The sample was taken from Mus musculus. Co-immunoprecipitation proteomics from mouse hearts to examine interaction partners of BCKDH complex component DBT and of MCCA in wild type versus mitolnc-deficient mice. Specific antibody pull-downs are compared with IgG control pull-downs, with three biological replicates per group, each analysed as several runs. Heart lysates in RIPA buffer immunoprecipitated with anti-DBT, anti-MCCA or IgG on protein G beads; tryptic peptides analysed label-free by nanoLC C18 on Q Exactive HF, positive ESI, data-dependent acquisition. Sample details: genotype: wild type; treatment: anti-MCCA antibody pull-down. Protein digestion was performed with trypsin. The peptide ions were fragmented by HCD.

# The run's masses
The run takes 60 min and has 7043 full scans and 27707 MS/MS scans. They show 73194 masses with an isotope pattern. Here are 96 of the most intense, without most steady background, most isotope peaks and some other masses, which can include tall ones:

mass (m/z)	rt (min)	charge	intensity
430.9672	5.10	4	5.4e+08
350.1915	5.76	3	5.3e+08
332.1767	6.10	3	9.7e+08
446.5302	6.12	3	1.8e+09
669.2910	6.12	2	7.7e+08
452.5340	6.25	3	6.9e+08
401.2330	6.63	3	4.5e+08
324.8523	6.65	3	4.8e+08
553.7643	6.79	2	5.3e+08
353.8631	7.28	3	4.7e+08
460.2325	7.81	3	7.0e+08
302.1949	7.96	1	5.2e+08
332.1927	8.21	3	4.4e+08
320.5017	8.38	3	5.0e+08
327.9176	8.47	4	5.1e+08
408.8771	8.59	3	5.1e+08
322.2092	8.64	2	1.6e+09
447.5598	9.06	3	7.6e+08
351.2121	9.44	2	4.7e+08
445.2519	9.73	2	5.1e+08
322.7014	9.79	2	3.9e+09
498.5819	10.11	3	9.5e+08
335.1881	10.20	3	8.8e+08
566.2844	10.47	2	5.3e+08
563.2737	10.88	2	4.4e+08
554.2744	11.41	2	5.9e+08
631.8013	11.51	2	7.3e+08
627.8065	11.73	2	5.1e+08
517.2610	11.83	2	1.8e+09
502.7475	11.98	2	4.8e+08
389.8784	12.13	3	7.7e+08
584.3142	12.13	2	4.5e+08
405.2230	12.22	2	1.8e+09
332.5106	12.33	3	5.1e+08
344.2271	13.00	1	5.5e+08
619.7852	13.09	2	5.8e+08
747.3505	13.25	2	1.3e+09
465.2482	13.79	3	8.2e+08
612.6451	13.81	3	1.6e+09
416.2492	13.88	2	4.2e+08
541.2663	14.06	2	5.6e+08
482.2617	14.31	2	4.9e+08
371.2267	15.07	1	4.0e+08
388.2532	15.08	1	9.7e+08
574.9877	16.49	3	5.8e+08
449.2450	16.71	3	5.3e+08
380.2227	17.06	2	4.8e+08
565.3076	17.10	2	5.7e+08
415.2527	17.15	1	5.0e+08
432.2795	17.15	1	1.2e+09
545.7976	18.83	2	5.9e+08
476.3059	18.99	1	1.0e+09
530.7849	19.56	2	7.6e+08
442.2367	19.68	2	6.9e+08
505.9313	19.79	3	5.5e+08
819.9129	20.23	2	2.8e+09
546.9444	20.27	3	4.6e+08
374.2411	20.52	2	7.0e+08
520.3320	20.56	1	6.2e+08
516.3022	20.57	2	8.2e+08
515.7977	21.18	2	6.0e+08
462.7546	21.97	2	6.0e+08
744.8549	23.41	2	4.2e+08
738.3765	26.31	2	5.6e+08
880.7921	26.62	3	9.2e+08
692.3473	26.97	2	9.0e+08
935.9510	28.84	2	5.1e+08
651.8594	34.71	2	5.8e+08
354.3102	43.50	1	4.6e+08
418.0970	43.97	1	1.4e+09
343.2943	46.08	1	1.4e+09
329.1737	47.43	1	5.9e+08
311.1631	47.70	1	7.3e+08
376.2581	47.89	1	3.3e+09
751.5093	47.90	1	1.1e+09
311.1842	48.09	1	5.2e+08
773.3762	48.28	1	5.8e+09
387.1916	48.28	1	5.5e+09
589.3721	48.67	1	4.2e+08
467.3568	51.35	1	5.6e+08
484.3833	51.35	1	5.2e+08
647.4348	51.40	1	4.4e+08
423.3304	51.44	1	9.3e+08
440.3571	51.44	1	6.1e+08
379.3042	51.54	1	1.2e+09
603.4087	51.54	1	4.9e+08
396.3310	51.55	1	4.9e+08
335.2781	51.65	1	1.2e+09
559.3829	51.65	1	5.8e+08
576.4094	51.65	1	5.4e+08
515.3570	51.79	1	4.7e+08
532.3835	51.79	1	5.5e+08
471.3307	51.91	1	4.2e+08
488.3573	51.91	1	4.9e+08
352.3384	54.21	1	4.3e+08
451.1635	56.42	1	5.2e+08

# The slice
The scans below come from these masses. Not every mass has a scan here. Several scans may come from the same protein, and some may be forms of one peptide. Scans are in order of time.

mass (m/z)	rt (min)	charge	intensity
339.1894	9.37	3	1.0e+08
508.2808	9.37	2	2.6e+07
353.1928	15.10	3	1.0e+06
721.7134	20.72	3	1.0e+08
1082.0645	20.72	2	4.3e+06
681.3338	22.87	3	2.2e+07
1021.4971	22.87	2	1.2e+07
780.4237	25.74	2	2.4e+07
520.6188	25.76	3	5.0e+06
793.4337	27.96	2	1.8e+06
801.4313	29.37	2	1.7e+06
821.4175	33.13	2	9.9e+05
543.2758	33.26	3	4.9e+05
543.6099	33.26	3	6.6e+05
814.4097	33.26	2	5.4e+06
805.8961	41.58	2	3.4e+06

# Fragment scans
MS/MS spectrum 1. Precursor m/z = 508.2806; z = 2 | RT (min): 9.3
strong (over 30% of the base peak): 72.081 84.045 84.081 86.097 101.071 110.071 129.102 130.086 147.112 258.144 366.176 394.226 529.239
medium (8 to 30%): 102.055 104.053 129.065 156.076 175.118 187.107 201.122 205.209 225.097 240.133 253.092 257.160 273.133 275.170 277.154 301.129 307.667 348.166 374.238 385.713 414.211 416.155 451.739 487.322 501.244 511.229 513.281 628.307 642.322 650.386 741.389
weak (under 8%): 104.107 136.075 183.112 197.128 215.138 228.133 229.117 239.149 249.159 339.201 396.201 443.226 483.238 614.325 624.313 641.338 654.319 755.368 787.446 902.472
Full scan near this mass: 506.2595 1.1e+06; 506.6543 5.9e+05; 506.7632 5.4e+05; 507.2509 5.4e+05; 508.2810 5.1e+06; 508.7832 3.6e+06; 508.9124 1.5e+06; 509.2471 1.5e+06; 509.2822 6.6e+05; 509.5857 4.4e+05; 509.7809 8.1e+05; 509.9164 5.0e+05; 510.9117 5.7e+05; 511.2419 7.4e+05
Assignments:
V immonium	72.081
Q-NH3 immonium	84.045
K-NH3 immonium	84.081
L/I immonium	86.097
Q immonium	101.071
H immonium	110.071
y1-H2O	129.102
y1-NH3	130.086
Y immonium	136.075
y1	147.112
a2	201.122
int. DH-CO	225.097
int. VQ	228.133
b2	229.117
int. YI-CO	249.159
int. DH	253.092
y2-H2O	257.160
y2-NH3	258.144
int. HY-CO	273.133
y2	275.170
int. YI	277.154
int. HY	301.129
b3-H2O	348.166
b3	366.176
y3	374.238
y6-NH3 2+	385.713
y6 2+	394.226
int. HYI	414.211
int. DHY	416.155
y7-NH3 2+	443.226
y7 2+	451.739
y4	487.322
a4	501.244
b4-H2O	511.229
int. HYIV	513.281
b4	529.239
a5	614.325
b5-H2O	624.313
b5	642.322
y5	650.386
b6	741.389
y6	787.446
y7	902.472
Proposed sequence: IDHYIVQK
Conf.: confident, 99%
Next best: n/a
From: Titin (Ttn, A2ASS6)

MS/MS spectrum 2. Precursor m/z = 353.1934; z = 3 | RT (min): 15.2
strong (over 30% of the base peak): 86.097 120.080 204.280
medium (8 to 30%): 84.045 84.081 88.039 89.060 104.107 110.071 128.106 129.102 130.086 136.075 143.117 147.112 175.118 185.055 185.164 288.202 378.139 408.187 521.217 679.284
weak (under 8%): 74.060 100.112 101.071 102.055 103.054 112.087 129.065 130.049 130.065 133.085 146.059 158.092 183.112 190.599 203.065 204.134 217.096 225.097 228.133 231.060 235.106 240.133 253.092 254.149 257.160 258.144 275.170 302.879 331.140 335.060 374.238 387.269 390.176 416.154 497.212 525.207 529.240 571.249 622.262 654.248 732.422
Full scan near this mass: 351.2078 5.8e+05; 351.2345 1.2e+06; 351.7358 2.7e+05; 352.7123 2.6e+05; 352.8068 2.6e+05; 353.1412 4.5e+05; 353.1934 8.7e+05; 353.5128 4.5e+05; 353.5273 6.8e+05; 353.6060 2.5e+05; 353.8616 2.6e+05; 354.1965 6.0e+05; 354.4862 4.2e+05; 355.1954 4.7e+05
Against scan 1, this peptide measures about 42.01 Da heavier. The peaks in common include scan 1's y1, y2 and y3. Moved by the same mass: that scan's b3 to 408.187, b4 to 571.249.
Assignments:
y1 2+	74.060
Q-NH3 immonium	84.045
K-NH3 immonium	84.081
L/I immonium	86.097
D immonium	88.039
Q immonium	101.071
H immonium	110.071
a1	128.106
y1-H2O	129.102
y1-NH3	130.086
Y immonium	136.075
y1	147.112
y2-H2O	257.160
y2-NH3	258.144
y2	275.170
y3	374.238
b3-H2O	390.176
b3	408.187
int. DHY	416.154
int. DHYI	529.240
b4	571.249
Proposed sequence: [Acetyl]-IDHYIVQK
Conf.: likely, 65%
Next best: n/a
From: Titin (Ttn, A2ASS6), if the peptide is right

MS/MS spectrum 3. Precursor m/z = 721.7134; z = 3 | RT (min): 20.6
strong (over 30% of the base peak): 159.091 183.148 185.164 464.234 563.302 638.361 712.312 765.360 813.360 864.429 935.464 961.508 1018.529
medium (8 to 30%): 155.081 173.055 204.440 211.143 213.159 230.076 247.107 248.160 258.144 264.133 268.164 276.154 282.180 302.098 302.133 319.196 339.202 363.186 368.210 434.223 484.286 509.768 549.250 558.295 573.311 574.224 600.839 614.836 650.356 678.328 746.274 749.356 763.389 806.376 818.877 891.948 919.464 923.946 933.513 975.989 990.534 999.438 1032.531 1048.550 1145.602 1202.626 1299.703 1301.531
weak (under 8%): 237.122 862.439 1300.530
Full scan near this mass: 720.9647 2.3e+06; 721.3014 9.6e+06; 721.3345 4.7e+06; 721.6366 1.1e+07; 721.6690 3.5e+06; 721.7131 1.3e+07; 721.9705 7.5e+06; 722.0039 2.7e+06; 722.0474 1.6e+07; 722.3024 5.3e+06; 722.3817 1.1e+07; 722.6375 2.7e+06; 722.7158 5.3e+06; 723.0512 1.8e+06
Assignments:
int. PG	155.081
int. PL-CO	183.148
a2	185.164
int. PL	211.143
b2	213.159
y2-H2O	258.144
int. GPL	268.164
y2	276.154
int. PLA	282.180
int. VSD	302.133
int. GPLA	339.202
y3	363.186
b7 2+	368.210
y4	464.234
b4	484.286
b10 2+	509.768
b11 2+	558.295
y5	563.302
b12 2+	614.836
b6	638.361
b13 2+	650.356
y6	678.328
y15 2+	763.389
y7	765.360
y8	864.429
a9	933.513
y9	935.464
b9	961.508
y19 2+	975.989
a10	990.534
b10	1018.529
y20 2+	1032.531
y10	1048.550
y11	1145.602
y12	1202.626
b13	1299.703
Proposed sequence: VLDRPGPPEGPLAVSDVTSEK
Conf.: confident, 99%
Next best: n/a
From: Titin (Ttn, A2ASS6)
Further peaks fit a co-eluting peptide: QYANDNGVDGEWTYDDATK (3+), giving y2 248.160, y3 319.196, y4 434.223, y5 549.250, y6 712.312, y7 813.360, y8 999.438, y11 1300.530

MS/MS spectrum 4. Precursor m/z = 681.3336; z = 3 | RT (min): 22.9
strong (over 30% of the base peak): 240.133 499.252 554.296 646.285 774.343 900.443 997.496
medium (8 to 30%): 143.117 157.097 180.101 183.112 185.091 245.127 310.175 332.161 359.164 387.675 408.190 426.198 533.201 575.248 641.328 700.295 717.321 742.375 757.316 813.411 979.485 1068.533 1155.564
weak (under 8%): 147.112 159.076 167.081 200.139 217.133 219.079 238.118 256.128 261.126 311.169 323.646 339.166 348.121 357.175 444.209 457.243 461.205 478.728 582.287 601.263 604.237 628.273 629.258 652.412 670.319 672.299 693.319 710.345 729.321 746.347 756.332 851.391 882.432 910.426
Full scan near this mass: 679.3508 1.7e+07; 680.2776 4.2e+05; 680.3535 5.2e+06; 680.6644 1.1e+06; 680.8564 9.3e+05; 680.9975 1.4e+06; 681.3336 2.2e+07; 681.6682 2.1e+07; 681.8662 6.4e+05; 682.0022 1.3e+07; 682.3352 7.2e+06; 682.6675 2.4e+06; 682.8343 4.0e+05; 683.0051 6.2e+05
Assignments:
y1	147.112
int. PS-CO	157.097
int. SA	159.076
int. PS-H2O	167.081
int. PS	185.091
int. PF-CO	217.133
int. M[Oxidation]A	219.079
int. SAP-H2O	238.118
int. PF	245.127
int. SAP	256.128
b2	261.126
y2	310.175
b3	332.161
int. M[Oxidation]AE	348.121
int. PSAT	357.175
int. PFY	408.190
int. PSATS	444.209
y3	457.243
b4	461.205
y9 2+	499.252
y4	554.296
b5	575.248
b6-CH4SO	582.287
b6-H2O	628.273
b6-NH3	629.258
y5	641.328
b6	646.285
b7-NH3	700.295
b8-CH4SO	710.345
b7	717.321
y6	742.375
a8	746.347
b8-H2O	756.332
b8-NH3	757.316
b8	774.343
y7	813.411
y8-H2O	882.432
y8	900.443
y9-H2O	979.485
y9	997.496
y10	1068.533
y11	1155.564
Proposed sequence: IM[Oxidation]AENAAGISAPSATSPFYK
Conf.: confident, 99%
Next best: n/a
From: Titin (Ttn, A2ASS6)

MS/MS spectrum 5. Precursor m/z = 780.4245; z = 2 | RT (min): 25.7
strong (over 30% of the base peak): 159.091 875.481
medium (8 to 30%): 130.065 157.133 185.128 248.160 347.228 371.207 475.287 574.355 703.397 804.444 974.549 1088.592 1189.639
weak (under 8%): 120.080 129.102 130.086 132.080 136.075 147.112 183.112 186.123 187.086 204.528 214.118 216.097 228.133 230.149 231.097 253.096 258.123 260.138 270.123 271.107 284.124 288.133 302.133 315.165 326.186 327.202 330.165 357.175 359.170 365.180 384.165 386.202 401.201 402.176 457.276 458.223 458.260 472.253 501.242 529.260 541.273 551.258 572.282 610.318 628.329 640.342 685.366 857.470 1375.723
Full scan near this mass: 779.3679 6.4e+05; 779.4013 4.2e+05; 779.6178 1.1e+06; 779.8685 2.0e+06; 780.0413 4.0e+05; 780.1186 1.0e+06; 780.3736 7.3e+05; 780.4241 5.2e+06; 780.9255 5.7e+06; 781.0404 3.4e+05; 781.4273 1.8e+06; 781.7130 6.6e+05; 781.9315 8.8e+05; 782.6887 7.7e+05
Assignments:
y1-H2O	129.102
y1-NH3	130.086
y1	147.112
a2	157.133
W immonium	159.091
b2	185.128
int. NV-CO	186.123
int. NV	214.118
int. TN	216.097
int. VQ	228.133
y2-H2O	230.149
int. TE	231.097
y2	248.160
int. AW	258.123
int. WT-CO	260.138
int. WT-H2O	270.123
int. ATE-H2O	284.124
int. WT	288.133
int. ATE	302.133
int. TNV	315.165
int. VQV	327.202
int. TEV	330.165
y3	347.228
int. EVQ	357.175
int. AWT	359.170
b3	371.207
int. WTN-H2O	384.165
int. TNVA	386.202
int. VATE	401.201
int. WTN	402.176
y4-H2O	457.276
int. TEVQ	458.223
y4-NH3	458.260
b4	472.253
y4	475.287
int. WTNV	501.242
y5	574.355
b6	685.366
y6	703.397
y7	804.444
y8-H2O	857.470
y8	875.481
y9	974.549
y10	1088.592
y11	1189.639
y12	1375.723
Proposed sequence: LAWTNVATEVQVTK
Conf.: confident, 99%
Next best: n/a
From: Titin (Ttn, A2ASS6)

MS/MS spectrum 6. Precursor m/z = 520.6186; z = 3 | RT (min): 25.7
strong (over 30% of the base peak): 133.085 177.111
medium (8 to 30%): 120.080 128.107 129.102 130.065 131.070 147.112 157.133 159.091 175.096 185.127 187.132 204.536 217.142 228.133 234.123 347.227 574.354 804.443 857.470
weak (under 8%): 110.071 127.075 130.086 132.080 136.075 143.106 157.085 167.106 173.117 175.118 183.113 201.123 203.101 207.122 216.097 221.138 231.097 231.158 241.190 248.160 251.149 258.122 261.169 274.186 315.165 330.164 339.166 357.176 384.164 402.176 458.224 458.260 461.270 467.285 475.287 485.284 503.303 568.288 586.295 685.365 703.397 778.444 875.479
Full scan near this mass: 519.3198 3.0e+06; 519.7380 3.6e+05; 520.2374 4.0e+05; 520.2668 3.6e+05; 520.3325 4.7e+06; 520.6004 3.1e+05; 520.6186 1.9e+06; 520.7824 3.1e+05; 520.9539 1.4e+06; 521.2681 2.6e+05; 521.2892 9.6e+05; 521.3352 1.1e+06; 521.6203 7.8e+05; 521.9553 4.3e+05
The same neutral mass as scan 5, at another charge and at about the same time. Recurring here: scan 5's y1, y2, y3, y4, y5, y6, y7 and y8.
Assignments:
y1-H2O	129.102
y1-NH3	130.086
y1	147.112
a2	157.133
W immonium	159.091
b2	185.127
y2	248.160
int. TNV	315.165
int. TEV	330.164
int. EVQ-H2O	339.166
y3	347.227
int. EVQ	357.176
int. WTN-H2O	384.164
int. WTN	402.176
int. TEVQ	458.224
y4-NH3	458.260
y4	475.287
b5-H2O	568.288
y5	574.354
b5	586.295
b6	685.365
y6	703.397
y7	804.443
y8-H2O	857.470
y8	875.479
Proposed sequence: LAWTNVATEVQVTK
Conf.: confident, 99%
Next best: n/a
From: Titin (Ttn, A2ASS6)

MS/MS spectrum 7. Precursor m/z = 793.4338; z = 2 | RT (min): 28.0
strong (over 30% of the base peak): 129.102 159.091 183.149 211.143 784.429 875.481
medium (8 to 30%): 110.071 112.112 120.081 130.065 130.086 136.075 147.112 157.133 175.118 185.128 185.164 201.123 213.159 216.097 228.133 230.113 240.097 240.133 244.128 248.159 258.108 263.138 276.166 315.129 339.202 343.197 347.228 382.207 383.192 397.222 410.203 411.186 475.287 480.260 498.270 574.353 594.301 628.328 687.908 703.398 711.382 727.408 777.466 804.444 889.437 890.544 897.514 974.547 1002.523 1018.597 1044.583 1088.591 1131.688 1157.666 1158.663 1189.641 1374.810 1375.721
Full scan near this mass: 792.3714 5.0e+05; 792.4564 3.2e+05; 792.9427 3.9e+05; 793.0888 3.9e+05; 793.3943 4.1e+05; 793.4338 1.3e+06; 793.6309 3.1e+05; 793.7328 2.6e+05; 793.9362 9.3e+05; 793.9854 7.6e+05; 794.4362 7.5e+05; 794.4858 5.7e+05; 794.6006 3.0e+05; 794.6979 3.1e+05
Compared with scan 5, the neutral mass is about 26.02 Da heavier. The peaks in common include scan 5's y5, y6, y7, y8, y9, y10, y11 and y12. Shifted by that mass: scan 5's b2 to 211.143, b3 to 397.222, b4 to 498.270, b6 to 711.382.
Assignments:
a1	112.112
y1-H2O	129.102
y1-NH3	130.086
y1	147.112
W immonium	159.091
a2	183.149
int. VT	201.123
b2	211.143
int. TN	216.097
int. VQ	228.133
y2	248.159
y3	347.228
b3	397.222
y4	475.287
b4-H2O	480.260
b4	498.270
y5	574.353
b5-H2O	594.301
y6	703.398
b6	711.382
precursor-H2O 2+	784.429
y7	804.444
y8	875.481
y9	974.547
y10	1088.591
y11	1189.641
y12	1375.721
Proposed sequence: [Delta:H(2)C(2)]-LAWTNVATEVQVTK
Conf.: probable, 85%
Next best: n/a
From: Titin (Ttn, A2ASS6)

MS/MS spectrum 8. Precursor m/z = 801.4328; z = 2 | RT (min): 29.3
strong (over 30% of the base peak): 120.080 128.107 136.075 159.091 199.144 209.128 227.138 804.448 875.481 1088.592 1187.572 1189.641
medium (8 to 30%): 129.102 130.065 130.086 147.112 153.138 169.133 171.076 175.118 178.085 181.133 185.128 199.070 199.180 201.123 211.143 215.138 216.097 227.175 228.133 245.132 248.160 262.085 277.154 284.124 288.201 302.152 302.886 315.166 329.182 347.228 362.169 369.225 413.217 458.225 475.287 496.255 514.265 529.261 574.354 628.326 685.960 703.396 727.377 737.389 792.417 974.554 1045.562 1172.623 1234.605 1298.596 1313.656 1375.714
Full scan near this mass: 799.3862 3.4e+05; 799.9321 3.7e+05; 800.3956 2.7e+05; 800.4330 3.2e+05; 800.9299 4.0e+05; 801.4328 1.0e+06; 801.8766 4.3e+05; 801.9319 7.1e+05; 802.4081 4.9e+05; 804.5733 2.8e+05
Compared with scan 5, the neutral mass is about 42.02 Da heavier. Shared peaks include that scan's y5, y6, y7, y8, y9, y10, y11 and y12. Moved by the same mass: scan 5's b2 to 227.138, b3 to 413.217, b4 to 514.265, b6 to 727.377.
Assignments:
a1	128.107
y1-H2O	129.102
y1-NH3	130.086
y1	147.112
W immonium	159.091
a2	199.144
int. VT	201.123
b2-H2O	209.128
int. TN	216.097
b2	227.138
int. VQ	228.133
y2	248.160
int. TNV	315.166
int. QVT	329.182
y3	347.228
b3	413.217
int. TEVQ	458.225
y4	475.287
b4-H2O	496.255
b4	514.265
y5	574.354
y6	703.396
b6	727.377
precursor-H2O 2+	792.417
y7	804.448
y8	875.481
y9	974.554
y10	1088.592
y11-NH3	1172.623
y11	1189.641
y12	1375.714
Proposed sequence: [Acetyl]-LAWTNVATEVQVTK
Conf.: likely, 80%
Next best: n/a
From: Titin (Ttn, A2ASS6), if the peptide is right

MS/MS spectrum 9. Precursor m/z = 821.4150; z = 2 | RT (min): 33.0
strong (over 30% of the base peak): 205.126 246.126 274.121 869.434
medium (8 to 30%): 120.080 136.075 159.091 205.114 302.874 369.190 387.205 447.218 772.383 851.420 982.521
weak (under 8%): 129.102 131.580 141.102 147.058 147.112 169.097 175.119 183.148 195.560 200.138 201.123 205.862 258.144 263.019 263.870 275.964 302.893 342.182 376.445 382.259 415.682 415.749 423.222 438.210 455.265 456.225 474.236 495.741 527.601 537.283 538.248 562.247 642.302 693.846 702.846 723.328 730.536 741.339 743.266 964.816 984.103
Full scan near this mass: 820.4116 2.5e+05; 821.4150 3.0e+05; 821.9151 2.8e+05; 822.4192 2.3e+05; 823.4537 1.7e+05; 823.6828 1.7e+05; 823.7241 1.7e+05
Assignments:
y1-H2O	129.102
a1	147.058
y1	147.112
W immonium	159.091
y2-H2O	200.138
y2-NH3	201.123
a2	246.126
y3-NH3	258.144
b2	274.121
b3-H2O	369.190
b3	387.205
int. PPLD	423.222
y5	447.218
b4-H2O	456.225
b4	474.236
int. PPLDD	538.248
y6	562.247
b5-H2O	642.302
y8	772.383
y9-H2O	851.420
y9	869.434
y10	982.521
Proposed sequence: C[Propionamide]VLSWLPPLDDGGAK
Conf.: likely, 70%
Next best: n/a
From: Titin (Ttn, A2ASS6), if the peptide is right

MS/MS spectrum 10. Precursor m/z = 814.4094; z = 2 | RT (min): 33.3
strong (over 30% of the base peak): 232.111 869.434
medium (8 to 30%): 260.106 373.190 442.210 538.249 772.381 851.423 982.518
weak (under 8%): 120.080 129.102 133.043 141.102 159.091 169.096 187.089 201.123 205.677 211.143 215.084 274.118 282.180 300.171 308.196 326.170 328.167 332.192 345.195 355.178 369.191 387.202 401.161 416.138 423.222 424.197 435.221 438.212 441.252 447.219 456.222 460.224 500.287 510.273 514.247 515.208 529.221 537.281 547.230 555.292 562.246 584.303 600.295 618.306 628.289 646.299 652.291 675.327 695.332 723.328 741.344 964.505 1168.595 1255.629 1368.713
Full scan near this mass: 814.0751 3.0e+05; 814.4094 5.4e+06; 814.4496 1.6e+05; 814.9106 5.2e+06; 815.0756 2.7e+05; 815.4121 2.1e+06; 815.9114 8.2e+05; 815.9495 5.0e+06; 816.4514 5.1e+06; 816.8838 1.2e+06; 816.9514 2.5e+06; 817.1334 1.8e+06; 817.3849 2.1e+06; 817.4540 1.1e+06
Assignments:
y1-H2O	129.102
a1	133.043
W immonium	159.091
y2-NH3	201.123
int. LP	211.143
a2	232.111
b2	260.106
int. SW	274.118
int. WL	300.171
int. LPP	308.196
int. PLD	326.170
y4	332.192
a3	345.195
b3-H2O	355.178
int. LSW-H2O	369.191
b3	373.190
int. LSW	387.202
int. PPLD	423.222
y9 2+	435.221
b4-H2O	442.210
y5	447.219
b4	460.224
int. LSWL	500.287
int. PPLDD	538.249
y6	562.246
a5	618.306
b5-H2O	628.289
b5	646.299
y7	675.327
y8	772.381
y9-H2O	851.423
y9	869.434
y10-H2O	964.505
y10	982.518
y11	1168.595
y12	1255.629
y13	1368.713
Proposed sequence: C[Carbamidomethyl]VLSWLPPLDDGGAK
Conf.: confident, 99%
Next best: n/a
From: Titin (Ttn, A2ASS6)

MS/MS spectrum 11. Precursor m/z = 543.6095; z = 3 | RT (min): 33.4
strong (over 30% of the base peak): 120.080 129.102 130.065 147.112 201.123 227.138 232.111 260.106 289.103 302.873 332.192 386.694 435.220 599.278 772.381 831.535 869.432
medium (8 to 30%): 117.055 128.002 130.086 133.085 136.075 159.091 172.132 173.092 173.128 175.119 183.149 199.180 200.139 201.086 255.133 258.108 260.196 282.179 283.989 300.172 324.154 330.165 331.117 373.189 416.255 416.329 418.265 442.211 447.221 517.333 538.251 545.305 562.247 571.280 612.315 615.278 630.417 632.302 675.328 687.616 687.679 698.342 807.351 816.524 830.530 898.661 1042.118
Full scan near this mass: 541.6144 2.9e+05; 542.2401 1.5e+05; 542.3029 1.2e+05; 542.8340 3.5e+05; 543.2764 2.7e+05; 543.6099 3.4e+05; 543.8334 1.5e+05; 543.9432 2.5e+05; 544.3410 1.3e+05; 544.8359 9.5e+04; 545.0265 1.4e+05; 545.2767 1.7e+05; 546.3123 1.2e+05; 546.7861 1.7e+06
Assignments:
y1-H2O	129.102
y1-NH3	130.086
y1	147.112
W immonium	159.091
y2-H2O	200.139
y2-NH3	201.123
a2	232.111
b2	260.106
y4	332.192
b3	373.189
y8 2+	386.694
y9 2+	435.220
b4-H2O	442.211
y5	447.221
int. PPLDD	538.251
y6	562.247
y7	675.328
y8	772.381
y9	869.432
Proposed sequence: C[Carbamidomethyl]VLSWLPPLDDGGAK isolated at M+1
Conf.: confident, 99%
Next best: n/a
From: Titin (Ttn, A2ASS6)

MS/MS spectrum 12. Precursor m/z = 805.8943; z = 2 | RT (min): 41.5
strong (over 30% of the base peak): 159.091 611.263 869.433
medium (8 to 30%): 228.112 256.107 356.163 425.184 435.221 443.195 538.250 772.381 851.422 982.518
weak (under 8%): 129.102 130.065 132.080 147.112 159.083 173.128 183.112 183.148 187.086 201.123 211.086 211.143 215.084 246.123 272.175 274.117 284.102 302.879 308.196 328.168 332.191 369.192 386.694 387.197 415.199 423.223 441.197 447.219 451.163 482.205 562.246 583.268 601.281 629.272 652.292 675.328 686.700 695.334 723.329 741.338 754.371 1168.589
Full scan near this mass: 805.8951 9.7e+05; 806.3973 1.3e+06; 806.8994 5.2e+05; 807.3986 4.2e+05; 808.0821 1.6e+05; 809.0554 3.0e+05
Relative to scan 10, this peptide measures about 17.03 Da lighter. The peaks in common include that scan's y5, y6, y7, y8, y9, y9 2+, y10 and y11. Moved by the same mass: scan 10's b3 to 356.163, b4 to 443.195, b5 to 629.272.
Assignments:
y1-H2O	129.102
y1	147.112
W immonium	159.091
int. LP-CO	183.148
y2-NH3	201.123
int. LP	211.143
a2	215.084
int. SW-CO	246.123
int. SW-H2O	256.107
int. SW	274.117
int. LPP	308.196
a3	328.168
y4	332.191
b3	356.163
y8 2+	386.694
a4	415.199
int. PPLD	423.223
b4-H2O	425.184
y9 2+	435.221
int. PLDD	441.197
b4	443.195
y5	447.219
int. PPLDD	538.250
y6	562.246
a5	601.281
b5-H2O	611.263
b5	629.272
y7	675.328
y8-H2O	754.371
y8	772.381
y9-H2O	851.422
y9	869.433
y10	982.518
y11	1168.589
Proposed sequence: C[Pyro-carbamidomethyl]VLSWLPPLDDGGAK
Conf.: likely, 70%
Next best: n/a
From: Titin (Ttn, A2ASS6), if the peptide is right

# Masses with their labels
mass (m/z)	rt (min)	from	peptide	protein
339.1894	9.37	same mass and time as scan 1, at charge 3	IDHYIVQK	Ttn
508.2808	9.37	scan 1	IDHYIVQK	Ttn
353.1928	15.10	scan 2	[Acetyl]-IDHYIVQK (uncertain)	Ttn, if the peptide is right
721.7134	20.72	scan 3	VLDRPGPPEGPLAVSDVTSEK	Ttn
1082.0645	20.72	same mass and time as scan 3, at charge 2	VLDRPGPPEGPLAVSDVTSEK	Ttn
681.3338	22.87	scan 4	IM[Oxidation]AENAAGISAPSATSPFYK	Ttn
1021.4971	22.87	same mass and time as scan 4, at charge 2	IM[Oxidation]AENAAGISAPSATSPFYK	Ttn
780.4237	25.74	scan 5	LAWTNVATEVQVTK	Ttn
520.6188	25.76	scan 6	LAWTNVATEVQVTK	Ttn
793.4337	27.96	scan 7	[Delta:H(2)C(2)]-LAWTNVATEVQVTK	Ttn
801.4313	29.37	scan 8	[Acetyl]-LAWTNVATEVQVTK (uncertain)	Ttn, if the peptide is right
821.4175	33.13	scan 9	C[Propionamide]VLSWLPPLDDGGAK (uncertain)	Ttn, if the peptide is right
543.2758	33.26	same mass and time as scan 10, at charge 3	C[Carbamidomethyl]VLSWLPPLDDGGAK	Ttn
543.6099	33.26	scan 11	C[Carbamidomethyl]VLSWLPPLDDGGAK isolated at M+1	Ttn
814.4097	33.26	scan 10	C[Carbamidomethyl]VLSWLPPLDDGGAK	Ttn
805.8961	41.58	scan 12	C[Pyro-carbamidomethyl]VLSWLPPLDDGGAK (uncertain)	Ttn, if the peptide is right

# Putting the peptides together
- Scans 1, 3, 4, 5, 6, 7, 10 and 11: 5 peptides of Titin (Ttn, A2ASS6). These scans cover residues 23340-23383, 23389-23402 and 23518-23537 of its 35213 residues. Scans 2, 8, 9 and 12 may belong here too.